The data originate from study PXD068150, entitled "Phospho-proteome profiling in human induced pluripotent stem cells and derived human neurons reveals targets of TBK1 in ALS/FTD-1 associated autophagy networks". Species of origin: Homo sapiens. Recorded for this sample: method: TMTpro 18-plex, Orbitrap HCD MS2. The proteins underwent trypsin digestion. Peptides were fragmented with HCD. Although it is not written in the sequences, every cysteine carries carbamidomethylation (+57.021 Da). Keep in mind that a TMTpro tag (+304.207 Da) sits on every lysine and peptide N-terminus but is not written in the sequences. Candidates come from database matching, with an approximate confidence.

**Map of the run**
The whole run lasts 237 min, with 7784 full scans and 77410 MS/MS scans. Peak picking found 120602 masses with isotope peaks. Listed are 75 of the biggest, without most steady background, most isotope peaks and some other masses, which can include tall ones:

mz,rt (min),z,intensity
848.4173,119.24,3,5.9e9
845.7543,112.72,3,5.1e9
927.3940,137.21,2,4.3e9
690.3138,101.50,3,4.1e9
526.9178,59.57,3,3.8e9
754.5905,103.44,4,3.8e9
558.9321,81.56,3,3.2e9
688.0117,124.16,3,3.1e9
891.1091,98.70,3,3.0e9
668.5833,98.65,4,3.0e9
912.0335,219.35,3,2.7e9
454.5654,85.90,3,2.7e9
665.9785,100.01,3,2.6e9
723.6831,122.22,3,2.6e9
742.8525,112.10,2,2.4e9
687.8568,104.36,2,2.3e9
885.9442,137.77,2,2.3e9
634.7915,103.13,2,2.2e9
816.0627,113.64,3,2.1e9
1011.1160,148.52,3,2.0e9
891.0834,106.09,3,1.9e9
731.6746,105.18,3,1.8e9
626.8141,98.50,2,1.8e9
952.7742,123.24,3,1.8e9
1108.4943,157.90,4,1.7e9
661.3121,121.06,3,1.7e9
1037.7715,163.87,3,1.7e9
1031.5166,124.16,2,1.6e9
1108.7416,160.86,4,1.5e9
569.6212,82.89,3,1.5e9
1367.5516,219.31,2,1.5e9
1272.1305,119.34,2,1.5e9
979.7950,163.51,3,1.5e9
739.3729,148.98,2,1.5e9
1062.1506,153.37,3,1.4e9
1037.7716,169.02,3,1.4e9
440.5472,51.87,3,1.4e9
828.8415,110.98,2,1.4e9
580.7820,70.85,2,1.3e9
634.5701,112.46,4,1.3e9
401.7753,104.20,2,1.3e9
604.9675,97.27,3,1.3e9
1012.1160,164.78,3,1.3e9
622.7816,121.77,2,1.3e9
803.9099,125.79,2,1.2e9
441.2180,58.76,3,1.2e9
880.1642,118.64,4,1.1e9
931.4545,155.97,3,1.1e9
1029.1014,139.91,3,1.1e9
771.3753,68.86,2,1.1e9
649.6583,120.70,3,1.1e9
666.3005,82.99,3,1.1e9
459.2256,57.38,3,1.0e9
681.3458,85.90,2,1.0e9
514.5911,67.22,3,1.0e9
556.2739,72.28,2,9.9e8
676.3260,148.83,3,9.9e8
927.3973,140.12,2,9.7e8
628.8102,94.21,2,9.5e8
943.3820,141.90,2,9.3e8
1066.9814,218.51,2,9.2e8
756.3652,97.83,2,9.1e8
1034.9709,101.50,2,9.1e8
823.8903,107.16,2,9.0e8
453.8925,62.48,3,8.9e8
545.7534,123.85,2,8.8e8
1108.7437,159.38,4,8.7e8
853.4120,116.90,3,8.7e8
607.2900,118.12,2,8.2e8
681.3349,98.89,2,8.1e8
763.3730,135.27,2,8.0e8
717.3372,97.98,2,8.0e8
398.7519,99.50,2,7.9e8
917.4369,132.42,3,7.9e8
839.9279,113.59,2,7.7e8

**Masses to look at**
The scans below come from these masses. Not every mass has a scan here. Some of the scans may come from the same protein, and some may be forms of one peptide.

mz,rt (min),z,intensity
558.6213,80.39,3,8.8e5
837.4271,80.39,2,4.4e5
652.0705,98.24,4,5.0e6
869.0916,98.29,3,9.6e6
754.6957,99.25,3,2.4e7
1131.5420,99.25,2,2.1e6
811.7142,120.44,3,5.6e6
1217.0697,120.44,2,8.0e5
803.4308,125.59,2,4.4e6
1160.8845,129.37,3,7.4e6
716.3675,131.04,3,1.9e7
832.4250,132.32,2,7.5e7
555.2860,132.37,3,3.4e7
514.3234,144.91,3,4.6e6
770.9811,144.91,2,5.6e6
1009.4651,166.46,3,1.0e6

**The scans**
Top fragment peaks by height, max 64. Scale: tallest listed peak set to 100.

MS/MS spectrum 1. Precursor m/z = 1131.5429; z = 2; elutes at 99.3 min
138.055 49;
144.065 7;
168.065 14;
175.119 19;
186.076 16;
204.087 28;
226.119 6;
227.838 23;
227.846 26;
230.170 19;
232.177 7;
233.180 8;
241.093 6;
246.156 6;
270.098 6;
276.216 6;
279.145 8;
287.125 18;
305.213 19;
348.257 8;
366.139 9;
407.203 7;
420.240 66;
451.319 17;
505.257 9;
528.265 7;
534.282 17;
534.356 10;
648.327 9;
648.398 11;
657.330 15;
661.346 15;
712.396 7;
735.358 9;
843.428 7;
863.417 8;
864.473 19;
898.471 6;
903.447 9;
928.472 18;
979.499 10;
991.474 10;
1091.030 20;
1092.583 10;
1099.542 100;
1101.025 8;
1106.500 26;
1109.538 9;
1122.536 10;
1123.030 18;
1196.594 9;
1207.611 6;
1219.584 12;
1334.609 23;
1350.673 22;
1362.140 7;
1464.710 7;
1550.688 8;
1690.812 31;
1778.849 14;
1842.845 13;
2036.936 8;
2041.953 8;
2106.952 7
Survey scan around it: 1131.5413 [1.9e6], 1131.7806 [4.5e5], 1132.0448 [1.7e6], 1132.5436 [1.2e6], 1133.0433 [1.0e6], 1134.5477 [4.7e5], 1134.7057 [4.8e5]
Interpreted peaks: 451.319 -> y1 | 712.396 -> y3 | 928.472 -> y5 | 1842.845 -> y13 | 420.240 -> b1 | 534.282 -> b2 | 648.327 -> b3 | 735.358 -> b4 | 863.417 -> b5 | 991.474 -> b6 | 1106.500 -> b7 | 1219.584 -> b8 | 1334.609 -> b9 | 1550.688 -> b11 | 534.356 -> y2-CH4SO | 648.398 -> y3-CH4SO | 864.473 -> y5-CH4SO | 979.499 -> y6-CH4SO | 1092.583 -> y7-CH4SO | 1207.611 -> y8-CH4SO | 1778.849 -> y13-CH4SO | 1099.542 -> precursor-CH4SO^2+ | 1122.536 -> precursor-H2O^2+ | 1123.030 -> precursor-NH3^2+ | 305.213 -> whole tag
Sequences that fit:
- N[+0.9840]NNSQQDIDSENM[+15.9949]K 99%

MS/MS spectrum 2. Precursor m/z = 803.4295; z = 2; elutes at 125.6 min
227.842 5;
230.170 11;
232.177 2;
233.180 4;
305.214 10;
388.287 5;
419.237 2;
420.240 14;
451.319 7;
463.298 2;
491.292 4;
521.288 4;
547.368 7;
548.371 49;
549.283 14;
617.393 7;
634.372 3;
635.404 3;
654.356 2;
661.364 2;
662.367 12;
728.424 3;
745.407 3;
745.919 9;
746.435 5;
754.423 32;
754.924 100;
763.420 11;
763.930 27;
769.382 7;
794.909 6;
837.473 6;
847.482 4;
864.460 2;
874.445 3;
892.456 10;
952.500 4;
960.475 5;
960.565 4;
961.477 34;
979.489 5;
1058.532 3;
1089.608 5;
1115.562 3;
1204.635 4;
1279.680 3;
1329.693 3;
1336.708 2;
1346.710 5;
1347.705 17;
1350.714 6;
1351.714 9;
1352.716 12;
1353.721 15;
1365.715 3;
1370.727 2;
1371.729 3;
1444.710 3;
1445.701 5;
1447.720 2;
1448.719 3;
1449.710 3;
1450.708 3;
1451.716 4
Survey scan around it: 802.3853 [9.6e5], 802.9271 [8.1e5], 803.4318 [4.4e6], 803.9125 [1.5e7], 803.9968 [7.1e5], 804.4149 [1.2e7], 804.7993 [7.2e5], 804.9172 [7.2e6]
Interpreted peaks: 451.319 -> y1 | 837.473 -> y5 | 419.237 -> y5^2+ | 952.500 -> y6 | 1115.562 -> y7 | 491.292 -> b1 | 654.356 -> b2 | 769.382 -> b3 | 763.420 -> y4-NH3 | 549.283 -> y7-H2O^2+ | 463.298 -> a1 | 794.909 -> precursor-NH3^2+ | 305.214 -> whole tag
Sequences that fit:
- WYN[+0.9840]GTNNK 45%

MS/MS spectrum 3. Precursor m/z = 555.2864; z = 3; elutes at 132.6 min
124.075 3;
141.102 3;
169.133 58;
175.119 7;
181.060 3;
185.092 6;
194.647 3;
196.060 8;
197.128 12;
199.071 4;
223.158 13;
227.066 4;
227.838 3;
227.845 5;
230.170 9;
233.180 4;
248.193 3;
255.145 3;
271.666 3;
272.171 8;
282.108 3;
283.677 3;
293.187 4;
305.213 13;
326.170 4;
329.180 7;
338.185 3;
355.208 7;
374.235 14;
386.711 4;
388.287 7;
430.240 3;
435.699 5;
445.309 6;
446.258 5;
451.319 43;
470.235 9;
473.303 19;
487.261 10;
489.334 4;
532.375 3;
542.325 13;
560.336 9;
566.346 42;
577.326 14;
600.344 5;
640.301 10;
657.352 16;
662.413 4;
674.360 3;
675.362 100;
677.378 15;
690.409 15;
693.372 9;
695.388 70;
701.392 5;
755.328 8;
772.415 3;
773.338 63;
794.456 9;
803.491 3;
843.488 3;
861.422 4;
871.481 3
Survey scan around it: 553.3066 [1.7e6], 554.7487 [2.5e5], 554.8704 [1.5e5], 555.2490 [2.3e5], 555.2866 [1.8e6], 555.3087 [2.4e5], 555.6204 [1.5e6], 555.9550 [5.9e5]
Interpreted peaks: 451.319 -> y1 | 566.346 -> y2 | 283.677 -> y2^2+ | 695.388 -> y3 | 794.456 -> y4 | 446.258 -> y5^2+ | 773.338 -> b4 | 677.378 -> y3-H2O | 473.303 -> b2-H3PO4 | 560.336 -> b3-H3PO4 | 640.301 -> b3-H2O | 675.362 -> b4-H3PO4 | 755.328 -> b4-H2O | 772.415 -> b5-H3PO4 | 871.481 -> b6-H3PO4 | 169.133 -> internal PV-CO | 197.128 -> internal PV | 326.170 -> internal PVE | 305.213 -> whole tag
Sequences that fit:
- S[+79.9663]VSDPVEDK 99%
Probably co-isolated: NTGIICTIGPASR [z=3] - 175.119 -> y1 | 430.240 -> y4 | 487.261 -> y5 | 577.326 -> b3 | 600.344 -> y6 | 690.409 -> b4 | 701.392 -> y7 | 803.491 -> b5 | 861.422 -> y8

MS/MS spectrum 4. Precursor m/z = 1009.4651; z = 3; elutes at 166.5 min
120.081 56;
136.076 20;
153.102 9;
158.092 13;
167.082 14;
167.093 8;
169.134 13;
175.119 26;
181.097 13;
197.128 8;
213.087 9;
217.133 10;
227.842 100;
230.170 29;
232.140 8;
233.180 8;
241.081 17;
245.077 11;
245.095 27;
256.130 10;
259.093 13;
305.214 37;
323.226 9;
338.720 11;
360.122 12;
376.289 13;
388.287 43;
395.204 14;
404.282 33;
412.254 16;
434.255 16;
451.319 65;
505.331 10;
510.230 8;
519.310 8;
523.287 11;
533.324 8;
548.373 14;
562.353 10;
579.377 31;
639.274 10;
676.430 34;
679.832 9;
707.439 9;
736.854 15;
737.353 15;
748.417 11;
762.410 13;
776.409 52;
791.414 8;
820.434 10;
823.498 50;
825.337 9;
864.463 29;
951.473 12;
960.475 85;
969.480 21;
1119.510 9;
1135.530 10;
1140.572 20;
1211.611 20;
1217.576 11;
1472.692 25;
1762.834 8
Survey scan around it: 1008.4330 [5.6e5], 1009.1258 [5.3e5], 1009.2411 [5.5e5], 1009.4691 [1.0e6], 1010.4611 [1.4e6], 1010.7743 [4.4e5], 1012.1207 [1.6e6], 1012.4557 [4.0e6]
Interpreted peaks: 175.119 -> y1 | 762.410 -> y7 | 404.282 -> b1 | 505.331 -> b2 | 864.463 -> b5 | 1140.572 -> b7 | 1211.611 -> b8 | 158.092 -> y1-NH3 | 1217.576 -> y12-H3PO4 | 1472.692 -> y15-H3PO4 | 736.854 -> y15-H3PO4^2+ | 376.289 -> a1 | 256.130 -> internal PSA | 120.081 -> imm F | 305.214 -> whole tag | 737.353 -> y15-H3PO4^2+ isotope
Sequences that fit:
- VTTEEFEAPM[+15.9949]PSAVS[+79.9663]GDDSQLTASR with an M+1 precursor 85%
- VTTEEFEAPM[+15.9949]PS[+79.9663]AVSGDDSQLTASR with an M+1 precursor 5%
Localization is not certain.

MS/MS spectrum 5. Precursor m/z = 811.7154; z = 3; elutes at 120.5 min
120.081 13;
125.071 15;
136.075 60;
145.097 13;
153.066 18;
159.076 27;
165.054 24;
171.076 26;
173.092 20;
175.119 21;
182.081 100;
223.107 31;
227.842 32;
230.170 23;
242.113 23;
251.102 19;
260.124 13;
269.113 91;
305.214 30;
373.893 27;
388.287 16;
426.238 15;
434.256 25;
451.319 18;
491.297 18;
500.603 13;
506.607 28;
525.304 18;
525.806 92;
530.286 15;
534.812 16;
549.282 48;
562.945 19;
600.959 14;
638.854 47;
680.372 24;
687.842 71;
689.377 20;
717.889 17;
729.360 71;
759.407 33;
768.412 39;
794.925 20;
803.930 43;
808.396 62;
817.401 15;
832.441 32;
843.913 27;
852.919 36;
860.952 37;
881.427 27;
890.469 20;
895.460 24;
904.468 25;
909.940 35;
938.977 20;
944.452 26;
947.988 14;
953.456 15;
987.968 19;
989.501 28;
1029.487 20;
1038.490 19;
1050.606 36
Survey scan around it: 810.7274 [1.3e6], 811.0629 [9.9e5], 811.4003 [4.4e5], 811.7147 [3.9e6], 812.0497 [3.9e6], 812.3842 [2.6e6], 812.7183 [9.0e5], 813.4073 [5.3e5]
Interpreted peaks: 182.081 -> y1 | 269.113 -> y2 | 434.256 -> b1 | 549.282 -> b2 | 491.297 -> b3^2+ | 687.842 -> b6^2+ | 817.401 -> b9^2+ | 852.919 -> b10^2+ | 881.427 -> b11^2+ | 909.940 -> b12^2+ | 953.456 -> b13^2+ | 251.102 -> y2-H2O | 1050.606 -> b4-H3PO4 | 525.806 -> b4-H3PO4^2+ | 638.854 -> b6-H3PO4^2+ | 689.377 -> b7-H3PO4^2+ | 729.360 -> b7-H2O^2+ | 717.889 -> b8-H3PO4^2+ | 768.412 -> b9-H3PO4^2+ | 808.396 -> b9-H2O^2+ | 803.930 -> b10-H3PO4^2+ | 843.913 -> b10-H2O^2+ | 832.441 -> b11-H3PO4^2+ | 860.952 -> b12-H3PO4^2+ | 904.468 -> b13-H3PO4^2+ | 944.452 -> b13-H2O^2+ | 947.988 -> b14-H3PO4^2+ | 987.968 -> b14-H2O^2+ | 1038.490 -> b15-H2O^2+ | 145.097 -> internal TA-CO | 159.076 -> internal TG | 173.092 -> internal TA | 242.113 -> internal TGT-H2O | 260.124 -> internal TGT | 136.075 -> imm Y | 305.214 -> whole tag
Sequences that fit:
- EDKS[+79.9663]PETGTAGGSSTASY 99%

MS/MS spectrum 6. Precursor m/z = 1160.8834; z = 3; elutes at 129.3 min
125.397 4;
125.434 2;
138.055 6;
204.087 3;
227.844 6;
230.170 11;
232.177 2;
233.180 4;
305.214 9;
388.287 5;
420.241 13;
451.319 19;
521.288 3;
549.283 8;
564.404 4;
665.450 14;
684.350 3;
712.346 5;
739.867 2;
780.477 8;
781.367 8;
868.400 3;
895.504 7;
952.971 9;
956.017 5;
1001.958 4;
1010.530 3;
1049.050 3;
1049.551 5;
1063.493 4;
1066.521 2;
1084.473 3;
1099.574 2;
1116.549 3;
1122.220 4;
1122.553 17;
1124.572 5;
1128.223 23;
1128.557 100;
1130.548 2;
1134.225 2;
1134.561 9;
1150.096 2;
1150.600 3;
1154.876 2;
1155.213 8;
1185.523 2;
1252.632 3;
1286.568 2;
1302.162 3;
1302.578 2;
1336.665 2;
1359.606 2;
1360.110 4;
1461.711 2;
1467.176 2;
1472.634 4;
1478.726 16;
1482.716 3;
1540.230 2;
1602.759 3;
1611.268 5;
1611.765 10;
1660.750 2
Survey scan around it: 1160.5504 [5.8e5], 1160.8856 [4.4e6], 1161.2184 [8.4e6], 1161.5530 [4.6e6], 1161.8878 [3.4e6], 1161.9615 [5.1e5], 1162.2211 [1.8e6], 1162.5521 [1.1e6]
Interpreted peaks: 451.319 -> y1 | 564.404 -> y2 | 665.450 -> y3 | 780.477 -> y4 | 895.504 -> y5 | 1010.530 -> y6 | 1124.572 -> y7 | 1252.632 -> y8 | 1478.726 -> y10 | 739.867 -> y10^2+ | 956.017 -> y11^2+ | 1049.050 -> y13^2+ | 1099.574 -> y14^2+ | 1150.096 -> y15^2+ | 420.241 -> b1 | 549.283 -> b2 | 712.346 -> b3 | 1001.958 -> b12^2+ | 1461.711 -> y10-NH3 | 781.367 -> b4-H3PO4 | 868.400 -> b5-H3PO4 | 1084.473 -> b7-H3PO4 | 1185.523 -> b8-H3PO4 | 1286.568 -> b9-H3PO4 | 1472.634 -> b11-H3PO4 | 952.971 -> b12-H3PO4^2+ | 1359.606 -> b19-H3PO4^2+ | 521.288 -> a2 | 684.350 -> a3 | 1128.223 -> precursor-H3PO4^3+ | 1154.876 -> precursor-H2O^3+ | 1155.213 -> precursor-NH3^3+ | 305.214 -> whole tag | 1049.551 -> y13^2+ isotope | 1150.600 -> y15^2+ isotope | 1360.110 -> b19-H3PO4^2+ isotope
Sequences that fit:
- DEYS[+79.9663]SSETTGEKPEQNDDDTIK 60%
- DEYSS[+79.9663]SETTGEKPEQNDDDTIK 20%
- DEYSSS[+79.9663]ETTGEKPEQNDDDTIK 15%
Localization is not certain.

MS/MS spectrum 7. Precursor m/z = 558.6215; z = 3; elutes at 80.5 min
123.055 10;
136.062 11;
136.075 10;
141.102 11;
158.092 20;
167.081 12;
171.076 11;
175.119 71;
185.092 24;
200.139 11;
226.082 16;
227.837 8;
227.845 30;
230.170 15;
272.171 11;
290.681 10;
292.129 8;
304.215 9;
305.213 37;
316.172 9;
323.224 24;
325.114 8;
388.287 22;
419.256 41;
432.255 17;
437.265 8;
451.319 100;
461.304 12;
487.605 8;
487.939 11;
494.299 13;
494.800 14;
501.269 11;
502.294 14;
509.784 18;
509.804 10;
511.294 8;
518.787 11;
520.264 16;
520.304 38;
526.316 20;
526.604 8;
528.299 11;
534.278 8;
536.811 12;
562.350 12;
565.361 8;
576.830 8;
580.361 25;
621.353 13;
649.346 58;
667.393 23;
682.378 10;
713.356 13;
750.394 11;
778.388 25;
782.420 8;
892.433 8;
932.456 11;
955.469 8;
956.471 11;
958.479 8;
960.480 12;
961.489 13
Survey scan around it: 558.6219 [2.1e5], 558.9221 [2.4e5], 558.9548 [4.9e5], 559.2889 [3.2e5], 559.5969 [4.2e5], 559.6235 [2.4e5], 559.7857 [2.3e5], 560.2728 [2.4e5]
Interpreted peaks: 451.319 -> y1 | 580.361 -> y2 | 290.681 -> y2^2+ | 667.393 -> y3 | 782.420 -> y4 | 419.256 -> b1 | 520.304 -> b2 | 649.346 -> b3 | 778.388 -> b4 | 892.433 -> b5 | 562.350 -> y2-H2O | 502.294 -> b2-H2O | 621.353 -> a3 | 750.394 -> a4 | 305.213 -> whole tag
Sequences that fit:
- NTEENDSEK 99%

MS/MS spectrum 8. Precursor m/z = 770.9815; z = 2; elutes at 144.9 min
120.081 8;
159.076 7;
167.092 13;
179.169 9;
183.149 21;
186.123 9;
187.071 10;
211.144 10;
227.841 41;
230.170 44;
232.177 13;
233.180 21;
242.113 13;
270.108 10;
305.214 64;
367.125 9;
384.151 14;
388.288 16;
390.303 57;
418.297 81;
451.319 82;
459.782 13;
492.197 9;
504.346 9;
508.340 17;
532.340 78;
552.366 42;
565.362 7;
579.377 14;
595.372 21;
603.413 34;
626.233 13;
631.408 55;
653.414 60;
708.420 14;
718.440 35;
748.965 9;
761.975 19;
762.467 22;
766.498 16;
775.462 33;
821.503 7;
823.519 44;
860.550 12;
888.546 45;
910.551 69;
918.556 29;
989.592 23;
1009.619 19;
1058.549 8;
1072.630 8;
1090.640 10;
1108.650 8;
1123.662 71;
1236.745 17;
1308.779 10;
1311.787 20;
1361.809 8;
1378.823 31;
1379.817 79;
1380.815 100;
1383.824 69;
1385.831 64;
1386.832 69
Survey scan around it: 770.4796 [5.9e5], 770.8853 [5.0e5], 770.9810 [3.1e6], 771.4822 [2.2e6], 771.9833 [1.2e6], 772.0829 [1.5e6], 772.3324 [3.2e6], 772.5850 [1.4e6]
Interpreted peaks: 451.319 -> y1 | 552.366 -> y2 | 653.414 -> y3 | 766.498 -> y4 | 823.519 -> y5 | 910.551 -> y6 | 1009.619 -> y7 | 1123.662 -> y8 | 418.297 -> b1 | 532.340 -> b2 | 631.408 -> b3 | 718.440 -> b4 | 775.462 -> b5 | 888.546 -> b6 | 989.592 -> b7 | 1090.640 -> b8 | 1072.630 -> b8-H2O | 390.303 -> a1 | 504.346 -> a2 | 603.413 -> a3 | 860.550 -> a6 | 761.975 -> precursor-H2O^2+ | 762.467 -> precursor-NH3^2+ | 305.214 -> whole tag
Sequences that fit:
- INVSGLTTK 99%

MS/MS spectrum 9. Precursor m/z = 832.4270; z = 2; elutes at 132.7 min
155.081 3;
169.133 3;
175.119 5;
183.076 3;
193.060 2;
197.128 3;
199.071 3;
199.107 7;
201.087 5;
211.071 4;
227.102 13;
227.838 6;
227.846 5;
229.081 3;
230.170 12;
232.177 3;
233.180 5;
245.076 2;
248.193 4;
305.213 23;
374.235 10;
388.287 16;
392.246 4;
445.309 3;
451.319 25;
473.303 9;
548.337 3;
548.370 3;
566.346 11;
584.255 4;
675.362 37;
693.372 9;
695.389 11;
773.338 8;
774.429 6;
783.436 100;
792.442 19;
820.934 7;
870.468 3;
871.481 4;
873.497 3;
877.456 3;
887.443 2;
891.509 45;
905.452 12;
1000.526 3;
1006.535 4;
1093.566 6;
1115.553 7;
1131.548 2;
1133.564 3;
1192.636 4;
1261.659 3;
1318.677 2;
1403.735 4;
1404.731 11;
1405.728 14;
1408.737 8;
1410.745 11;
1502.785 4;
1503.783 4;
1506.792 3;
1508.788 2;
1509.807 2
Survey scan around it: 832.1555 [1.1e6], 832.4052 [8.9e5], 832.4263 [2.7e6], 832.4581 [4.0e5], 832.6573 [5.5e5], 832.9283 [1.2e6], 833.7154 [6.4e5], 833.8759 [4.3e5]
The same neutral mass as scan 3, at another charge and at about the same time. Recurring here: that scan's b4, y1, y2 and y3.
Interpreted peaks: 451.319 -> y1 | 566.346 -> y2 | 695.389 -> y3 | 891.509 -> y5 | 1006.535 -> y6 | 1093.566 -> y7 | 1192.636 -> y8 | 773.338 -> b4 | 548.337 -> y2-H2O | 873.497 -> y5-H2O | 473.303 -> b2-H3PO4 | 675.362 -> b4-H3PO4 | 871.481 -> b6-H3PO4 | 1000.526 -> b7-H3PO4 | 1115.553 -> b8-H3PO4 | 783.436 -> precursor-H3PO4^2+ | 169.133 -> internal PV-CO | 197.128 -> internal PV | 245.076 -> internal ED | 305.213 -> whole tag
Sequences that fit:
- S[+79.9663]VSDPVEDK 98%

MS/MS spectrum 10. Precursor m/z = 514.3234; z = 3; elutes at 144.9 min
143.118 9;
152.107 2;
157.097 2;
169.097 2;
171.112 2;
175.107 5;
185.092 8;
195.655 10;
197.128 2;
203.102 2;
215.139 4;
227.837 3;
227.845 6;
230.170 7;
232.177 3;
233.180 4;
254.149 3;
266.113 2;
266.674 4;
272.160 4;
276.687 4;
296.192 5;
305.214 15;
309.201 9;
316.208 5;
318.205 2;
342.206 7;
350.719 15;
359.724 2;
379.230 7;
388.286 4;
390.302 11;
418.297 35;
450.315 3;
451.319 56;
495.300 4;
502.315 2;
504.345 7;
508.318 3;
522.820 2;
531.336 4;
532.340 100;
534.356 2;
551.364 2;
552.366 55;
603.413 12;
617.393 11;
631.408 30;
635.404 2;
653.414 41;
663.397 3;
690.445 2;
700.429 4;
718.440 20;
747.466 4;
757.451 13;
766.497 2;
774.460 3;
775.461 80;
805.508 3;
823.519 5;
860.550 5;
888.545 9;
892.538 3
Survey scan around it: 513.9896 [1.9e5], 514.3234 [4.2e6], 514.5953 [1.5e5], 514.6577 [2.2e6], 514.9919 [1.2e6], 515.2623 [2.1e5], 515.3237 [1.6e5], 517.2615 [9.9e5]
The same neutral mass as scan 8, at another charge and at about the same time. Recurring here: that scan's b4, b5, b6, y1, y2, y3, y4 and y5.
Interpreted peaks: 451.319 -> y1 | 552.366 -> y2 | 276.687 -> y2^2+ | 653.414 -> y3 | 766.497 -> y4 | 823.519 -> y5 | 418.297 -> b1 | 532.340 -> b2 | 631.408 -> b3 | 718.440 -> b4 | 775.461 -> b5 | 888.545 -> b6 | 534.356 -> y2-H2O | 635.404 -> y3-H2O | 318.205 -> y3-H2O^2+ | 805.508 -> y5-H2O | 892.538 -> y6-H2O | 700.429 -> b4-H2O | 757.451 -> b5-H2O | 390.302 -> a1 | 504.345 -> a2 | 603.413 -> a3 | 690.445 -> a4 | 747.466 -> a5 | 860.550 -> a6 | 508.318 -> precursor-H2O^3+ | 143.118 -> internal GL-CO | 171.112 -> internal GL | 175.107 -> internal TT-CO | 185.092 -> internal TT-H2O | 197.128 -> internal LT-H2O | 203.102 -> internal TT | 215.139 -> internal LT | 254.149 -> internal GLT-H2O | 272.160 -> internal GLT | 305.214 -> whole tag
Sequences that fit:
- INVSGLTTK 99%

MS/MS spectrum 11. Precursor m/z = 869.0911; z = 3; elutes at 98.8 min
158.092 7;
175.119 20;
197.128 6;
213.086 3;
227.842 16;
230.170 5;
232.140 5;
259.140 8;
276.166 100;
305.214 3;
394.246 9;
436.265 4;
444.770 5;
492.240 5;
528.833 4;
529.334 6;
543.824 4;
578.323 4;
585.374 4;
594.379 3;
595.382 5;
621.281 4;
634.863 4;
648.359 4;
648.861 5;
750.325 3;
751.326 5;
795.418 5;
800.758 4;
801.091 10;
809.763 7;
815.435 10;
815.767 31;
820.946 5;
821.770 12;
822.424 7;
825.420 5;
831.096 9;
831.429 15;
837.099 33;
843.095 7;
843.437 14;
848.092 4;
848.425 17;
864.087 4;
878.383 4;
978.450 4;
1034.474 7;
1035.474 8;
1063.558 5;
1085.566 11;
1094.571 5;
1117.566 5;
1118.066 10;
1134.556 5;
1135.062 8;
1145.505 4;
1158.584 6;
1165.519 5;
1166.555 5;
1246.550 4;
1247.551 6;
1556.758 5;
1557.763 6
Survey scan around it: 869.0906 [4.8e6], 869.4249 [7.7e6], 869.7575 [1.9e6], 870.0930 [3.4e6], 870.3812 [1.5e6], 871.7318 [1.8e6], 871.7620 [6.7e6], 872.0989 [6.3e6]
Interpreted peaks: 175.119 -> y1 | 276.166 -> y2 | 492.240 -> y4 | 621.281 -> y5 | 750.325 -> y6 | 878.383 -> y7 | 1034.474 -> y9 | 648.359 -> b8^2+ | 158.092 -> y1-NH3 | 259.140 -> y2-NH3 | 1145.505 -> y10-H2O | 1246.550 -> y11-CH4SO | 394.246 -> b4-H3PO4^2+ | 444.770 -> b5-H3PO4^2+ | 305.214 -> whole tag | 648.861 -> b8^2+ isotope | 1035.474 -> y9 isotope
Sequences that fit:
- RRTS[+79.9663]TPVIM[+15.9949]EGVQEETDTR 70%
- RRT[+79.9663]STPVIM[+15.9949]EGVQEETDTR 20%
- RRTST[+79.9663]PVIM[+15.9949]EGVQEETDTR 10%
Localization is not certain.

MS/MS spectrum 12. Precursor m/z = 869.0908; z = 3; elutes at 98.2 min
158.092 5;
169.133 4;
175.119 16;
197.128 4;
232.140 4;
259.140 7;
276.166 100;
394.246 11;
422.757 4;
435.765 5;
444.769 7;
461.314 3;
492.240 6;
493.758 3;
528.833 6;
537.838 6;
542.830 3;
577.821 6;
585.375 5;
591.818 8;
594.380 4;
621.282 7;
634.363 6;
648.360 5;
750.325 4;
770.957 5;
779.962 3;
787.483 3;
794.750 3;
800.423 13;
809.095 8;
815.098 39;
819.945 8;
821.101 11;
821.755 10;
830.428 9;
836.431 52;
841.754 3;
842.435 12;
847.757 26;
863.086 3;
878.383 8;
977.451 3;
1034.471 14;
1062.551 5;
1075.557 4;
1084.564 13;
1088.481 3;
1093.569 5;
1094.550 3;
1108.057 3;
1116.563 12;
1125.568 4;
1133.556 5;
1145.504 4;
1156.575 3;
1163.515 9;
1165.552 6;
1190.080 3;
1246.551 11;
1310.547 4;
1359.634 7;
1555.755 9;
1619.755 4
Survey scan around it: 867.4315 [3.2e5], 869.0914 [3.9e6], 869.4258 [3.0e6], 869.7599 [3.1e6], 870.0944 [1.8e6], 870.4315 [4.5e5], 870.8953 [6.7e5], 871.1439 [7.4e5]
Interpreted peaks: 175.119 -> y1 | 276.166 -> y2 | 492.240 -> y4 | 621.282 -> y5 | 750.325 -> y6 | 878.383 -> y7 | 977.451 -> y8 | 1034.471 -> y9 | 1163.515 -> y10 | 1310.547 -> y11 | 1619.755 -> y14 | 461.314 -> b1 | 493.758 -> b5^2+ | 591.818 -> b7^2+ | 648.360 -> b8^2+ | 1165.552 -> b17^2+ | 158.092 -> y1-NH3 | 259.140 -> y2-NH3 | 1145.504 -> y10-H2O | 1246.551 -> y11-CH4SO | 1359.634 -> y12-CH4SO | 1555.755 -> y14-CH4SO | 787.483 -> b4-H3PO4 | 394.246 -> b4-H3PO4^2+ | 444.769 -> b5-H3PO4^2+ | 542.830 -> b7-H3PO4^2+ | 1116.563 -> b17-H3PO4^2+ | 836.431 -> precursor-H3PO4^3+ | 847.757 -> precursor-CH4SO^3+ | 863.086 -> precursor-H2O^3+ | 169.133 -> internal PV-CO | 197.128 -> internal PV
Sequences that fit:
- RRTS[+79.9663]TPVIM[+15.9949]EGVQEETDTR 65%
- RRT[+79.9663]STPVIM[+15.9949]EGVQEETDTR 30%
- RRTST[+79.9663]PVIM[+15.9949]EGVQEETDTR 5%
Localization is not certain.

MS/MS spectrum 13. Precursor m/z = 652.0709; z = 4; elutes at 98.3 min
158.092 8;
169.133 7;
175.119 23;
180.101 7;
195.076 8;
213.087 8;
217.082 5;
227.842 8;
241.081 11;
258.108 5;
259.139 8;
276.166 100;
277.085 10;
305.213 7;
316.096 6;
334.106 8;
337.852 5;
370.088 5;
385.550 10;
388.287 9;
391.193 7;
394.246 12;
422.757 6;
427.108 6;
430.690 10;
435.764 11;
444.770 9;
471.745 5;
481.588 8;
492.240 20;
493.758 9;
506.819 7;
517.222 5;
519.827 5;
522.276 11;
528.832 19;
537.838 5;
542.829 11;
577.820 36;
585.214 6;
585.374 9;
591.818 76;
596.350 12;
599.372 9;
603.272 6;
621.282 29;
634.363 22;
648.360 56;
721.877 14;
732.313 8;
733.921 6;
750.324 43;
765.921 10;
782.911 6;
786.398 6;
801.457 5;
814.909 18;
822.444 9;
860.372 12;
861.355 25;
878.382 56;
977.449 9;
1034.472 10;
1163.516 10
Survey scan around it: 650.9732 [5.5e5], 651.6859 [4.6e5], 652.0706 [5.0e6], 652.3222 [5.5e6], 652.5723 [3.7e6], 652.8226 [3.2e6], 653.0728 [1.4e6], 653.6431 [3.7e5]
Interpreted peaks: 175.119 -> y1 | 276.166 -> y2 | 391.193 -> y3 | 492.240 -> y4 | 621.282 -> y5 | 750.324 -> y6 | 878.382 -> y7 | 977.449 -> y8 | 1034.472 -> y9 | 1163.516 -> y10 | 493.758 -> b5^2+ | 591.818 -> b7^2+ | 648.360 -> b8^2+ | 721.877 -> b9^2+ | 481.588 -> b9^3+ | 786.398 -> b10^2+ | 814.909 -> b11^2+ | 158.092 -> y1-NH3 | 259.139 -> y2-NH3 | 603.272 -> y5-H2O | 732.313 -> y6-H2O | 860.372 -> y7-H2O | 861.355 -> y7-NH3 | 430.690 -> y7-H2O^2+ | 394.246 -> b4-H3PO4^2+ | 444.770 -> b5-H3PO4^2+ | 542.829 -> b7-H3PO4^2+ | 599.372 -> b8-H3PO4^2+ | 765.921 -> b11-H3PO4^2+ | 217.082 -> internal TD | 258.108 -> internal QE | 277.085 -> internal M[+15.9949]E | 316.096 -> internal M[+15.9949]EG-H2O | 334.106 -> internal M[+15.9949]EG | 305.213 -> whole tag
Sequences that fit:
- RRTS[+79.9663]TPVIM[+15.9949]EGVQEETDTR 55%
- RRT[+79.9663]STPVIM[+15.9949]EGVQEETDTR 25%
- RRTST[+79.9663]PVIM[+15.9949]EGVQEETDTR 15%
Localization is not certain.

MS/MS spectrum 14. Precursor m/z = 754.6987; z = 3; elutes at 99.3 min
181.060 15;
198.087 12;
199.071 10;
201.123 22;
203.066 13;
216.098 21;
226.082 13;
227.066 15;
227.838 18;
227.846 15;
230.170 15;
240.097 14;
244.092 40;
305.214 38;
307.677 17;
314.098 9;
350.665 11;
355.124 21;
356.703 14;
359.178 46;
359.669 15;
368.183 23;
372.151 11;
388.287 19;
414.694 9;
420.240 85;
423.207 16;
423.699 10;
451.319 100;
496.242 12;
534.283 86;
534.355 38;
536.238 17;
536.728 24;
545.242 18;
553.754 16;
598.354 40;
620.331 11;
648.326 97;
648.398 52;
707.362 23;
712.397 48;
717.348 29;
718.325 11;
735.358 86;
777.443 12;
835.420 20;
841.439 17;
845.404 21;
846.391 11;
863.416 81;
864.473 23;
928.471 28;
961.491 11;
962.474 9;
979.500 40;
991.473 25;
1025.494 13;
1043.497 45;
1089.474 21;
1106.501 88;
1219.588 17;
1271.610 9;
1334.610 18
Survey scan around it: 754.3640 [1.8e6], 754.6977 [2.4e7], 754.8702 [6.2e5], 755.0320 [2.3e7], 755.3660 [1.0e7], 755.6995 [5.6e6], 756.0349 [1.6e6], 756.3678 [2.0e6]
The same neutral mass as scan 1, in a different charge state and at about the same time. Recurring here: that scan's b5, b6, b7, b8, b9, y1, y3 and y5.
Interpreted peaks: 451.319 -> y1 | 598.354 -> y2 | 712.397 -> y3 | 356.703 -> y3^2+ | 841.439 -> y4 | 928.471 -> y5 | 1043.497 -> y6 | 1271.610 -> y8 | 420.240 -> b1 | 534.283 -> b2 | 648.326 -> b3 | 735.358 -> b4 | 863.416 -> b5 | 991.473 -> b6 | 1106.501 -> b7 | 1219.588 -> b8 | 1334.610 -> b9 | 534.355 -> y2-CH4SO | 648.398 -> y3-CH4SO | 777.443 -> y4-CH4SO | 864.473 -> y5-CH4SO | 979.500 -> y6-CH4SO | 1025.494 -> y6-H2O | 717.348 -> b4-H2O | 718.325 -> b4-NH3 | 845.404 -> b5-H2O | 846.391 -> b5-NH3 | 1089.474 -> b7-NH3 | 620.331 -> a3 | 707.362 -> a4 | 835.420 -> a5 | 198.087 -> internal SQ-H2O | 203.066 -> internal DS | 216.098 -> internal SQ | 244.092 -> internal QD | 372.151 -> internal QQD | 305.214 -> whole tag
Sequences that fit:
- N[+0.9840]NNSQQDIDSENM[+15.9949]K 90%
- NN[+0.9840]NSQQDIDSENM[+15.9949]K 5%
Localization is not certain.

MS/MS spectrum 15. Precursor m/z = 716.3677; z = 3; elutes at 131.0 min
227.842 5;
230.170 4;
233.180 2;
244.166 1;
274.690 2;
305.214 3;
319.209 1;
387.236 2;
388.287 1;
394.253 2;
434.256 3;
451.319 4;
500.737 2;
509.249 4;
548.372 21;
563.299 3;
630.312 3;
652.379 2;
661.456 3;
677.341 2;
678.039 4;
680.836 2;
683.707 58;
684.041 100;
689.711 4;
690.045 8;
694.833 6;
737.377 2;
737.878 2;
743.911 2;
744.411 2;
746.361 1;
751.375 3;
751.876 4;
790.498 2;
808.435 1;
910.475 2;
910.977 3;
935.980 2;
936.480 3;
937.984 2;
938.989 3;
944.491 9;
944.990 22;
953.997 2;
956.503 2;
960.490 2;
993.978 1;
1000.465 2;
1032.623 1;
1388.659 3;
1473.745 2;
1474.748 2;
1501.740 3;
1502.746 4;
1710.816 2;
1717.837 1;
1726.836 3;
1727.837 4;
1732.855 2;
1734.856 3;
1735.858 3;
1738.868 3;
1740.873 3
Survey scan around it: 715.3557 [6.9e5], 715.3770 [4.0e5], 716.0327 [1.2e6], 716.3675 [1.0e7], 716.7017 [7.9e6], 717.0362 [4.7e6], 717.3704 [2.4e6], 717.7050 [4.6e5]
Interpreted peaks: 451.319 -> y1 | 548.372 -> y2 | 274.690 -> y2^2+ | 661.456 -> y3 | 790.498 -> y4 | 1032.623 -> y6 | 652.379 -> y8^2+ | 434.256 -> b1 | 563.299 -> b2 | 677.341 -> b3 | 387.236 -> y4-NH3^2+ | 743.911 -> y10-H3PO4^2+ | 808.435 -> y11-H3PO4^2+ | 746.361 -> b4-H3PO4 | 509.249 -> b6-H3PO4^2+ | 630.312 -> b8-H3PO4^2+ | 1388.659 -> b9-H3PO4 | 694.833 -> b9-H3PO4^2+ | 1501.740 -> b10-H3PO4 | 751.375 -> b10-H3PO4^2+ | 683.707 -> precursor-H3PO4^3+ | 305.214 -> whole tag | 684.041 -> precursor-H3PO4^3+ isotope | 744.411 -> y10-H3PO4^2+ isotope | 751.876 -> b10-H3PO4^2+ isotope | 1502.746 -> b10-H3PO4 isotope
Sequences that fit:
- EENS[+79.9663]RDLEELPK 99%

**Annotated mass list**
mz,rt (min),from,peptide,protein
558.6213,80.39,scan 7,NTEENDSEK,BOD1L1
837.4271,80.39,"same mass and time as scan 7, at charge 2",NTEENDSEK,BOD1L1
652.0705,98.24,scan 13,RRTS[+79.9663]TPVIM[+15.9949]EGVQEETDTR (site uncertain),BOD1L1
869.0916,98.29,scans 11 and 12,RRTS[+79.9663]TPVIM[+15.9949]EGVQEETDTR (site uncertain),BOD1L1
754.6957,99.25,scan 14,N[+0.9840]NNSQQDIDSENM[+15.9949]K (site uncertain),BOD1L1
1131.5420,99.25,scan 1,N[+0.9840]NNSQQDIDSENM[+15.9949]K,BOD1L1
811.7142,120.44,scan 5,EDKS[+79.9663]PETGTAGGSSTASY,BOD1L1
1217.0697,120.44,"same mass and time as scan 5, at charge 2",EDKS[+79.9663]PETGTAGGSSTASY,BOD1L1
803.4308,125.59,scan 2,WYN[+0.9840]GTNNK (only a guess),"GOT1, if the peptide is right"
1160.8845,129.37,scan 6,DEYS[+79.9663]SSETTGEKPEQNDDDTIK (site uncertain),BOD1L1
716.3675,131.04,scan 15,EENS[+79.9663]RDLEELPK,BOD1L1
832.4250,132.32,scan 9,S[+79.9663]VSDPVEDK,BOD1L1
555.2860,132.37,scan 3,S[+79.9663]VSDPVEDK,BOD1L1
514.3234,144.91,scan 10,INVSGLTTK,GOT1
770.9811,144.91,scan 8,INVSGLTTK,GOT1
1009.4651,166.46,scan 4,VTTEEFEAPM[+15.9949]PSAVS[+79.9663]GDDSQLTASR with an M+1 precursor (site uncertain),BOD1L1

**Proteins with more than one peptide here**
- Scans 1, 3, 4, 5, 6, 7, 9, 11, 12, 13, 14 and 15: 8 peptides of Biorientation of chromosomes in cell division protein 1-like 1 (BOD1L1, Q8NFC6). These scans cover residues 656-674, 946-954, 1142-1155, 2110-2134, 2472-2489, 2812-2823, 2840-2861 and 2973-2981 of its 3051 residues.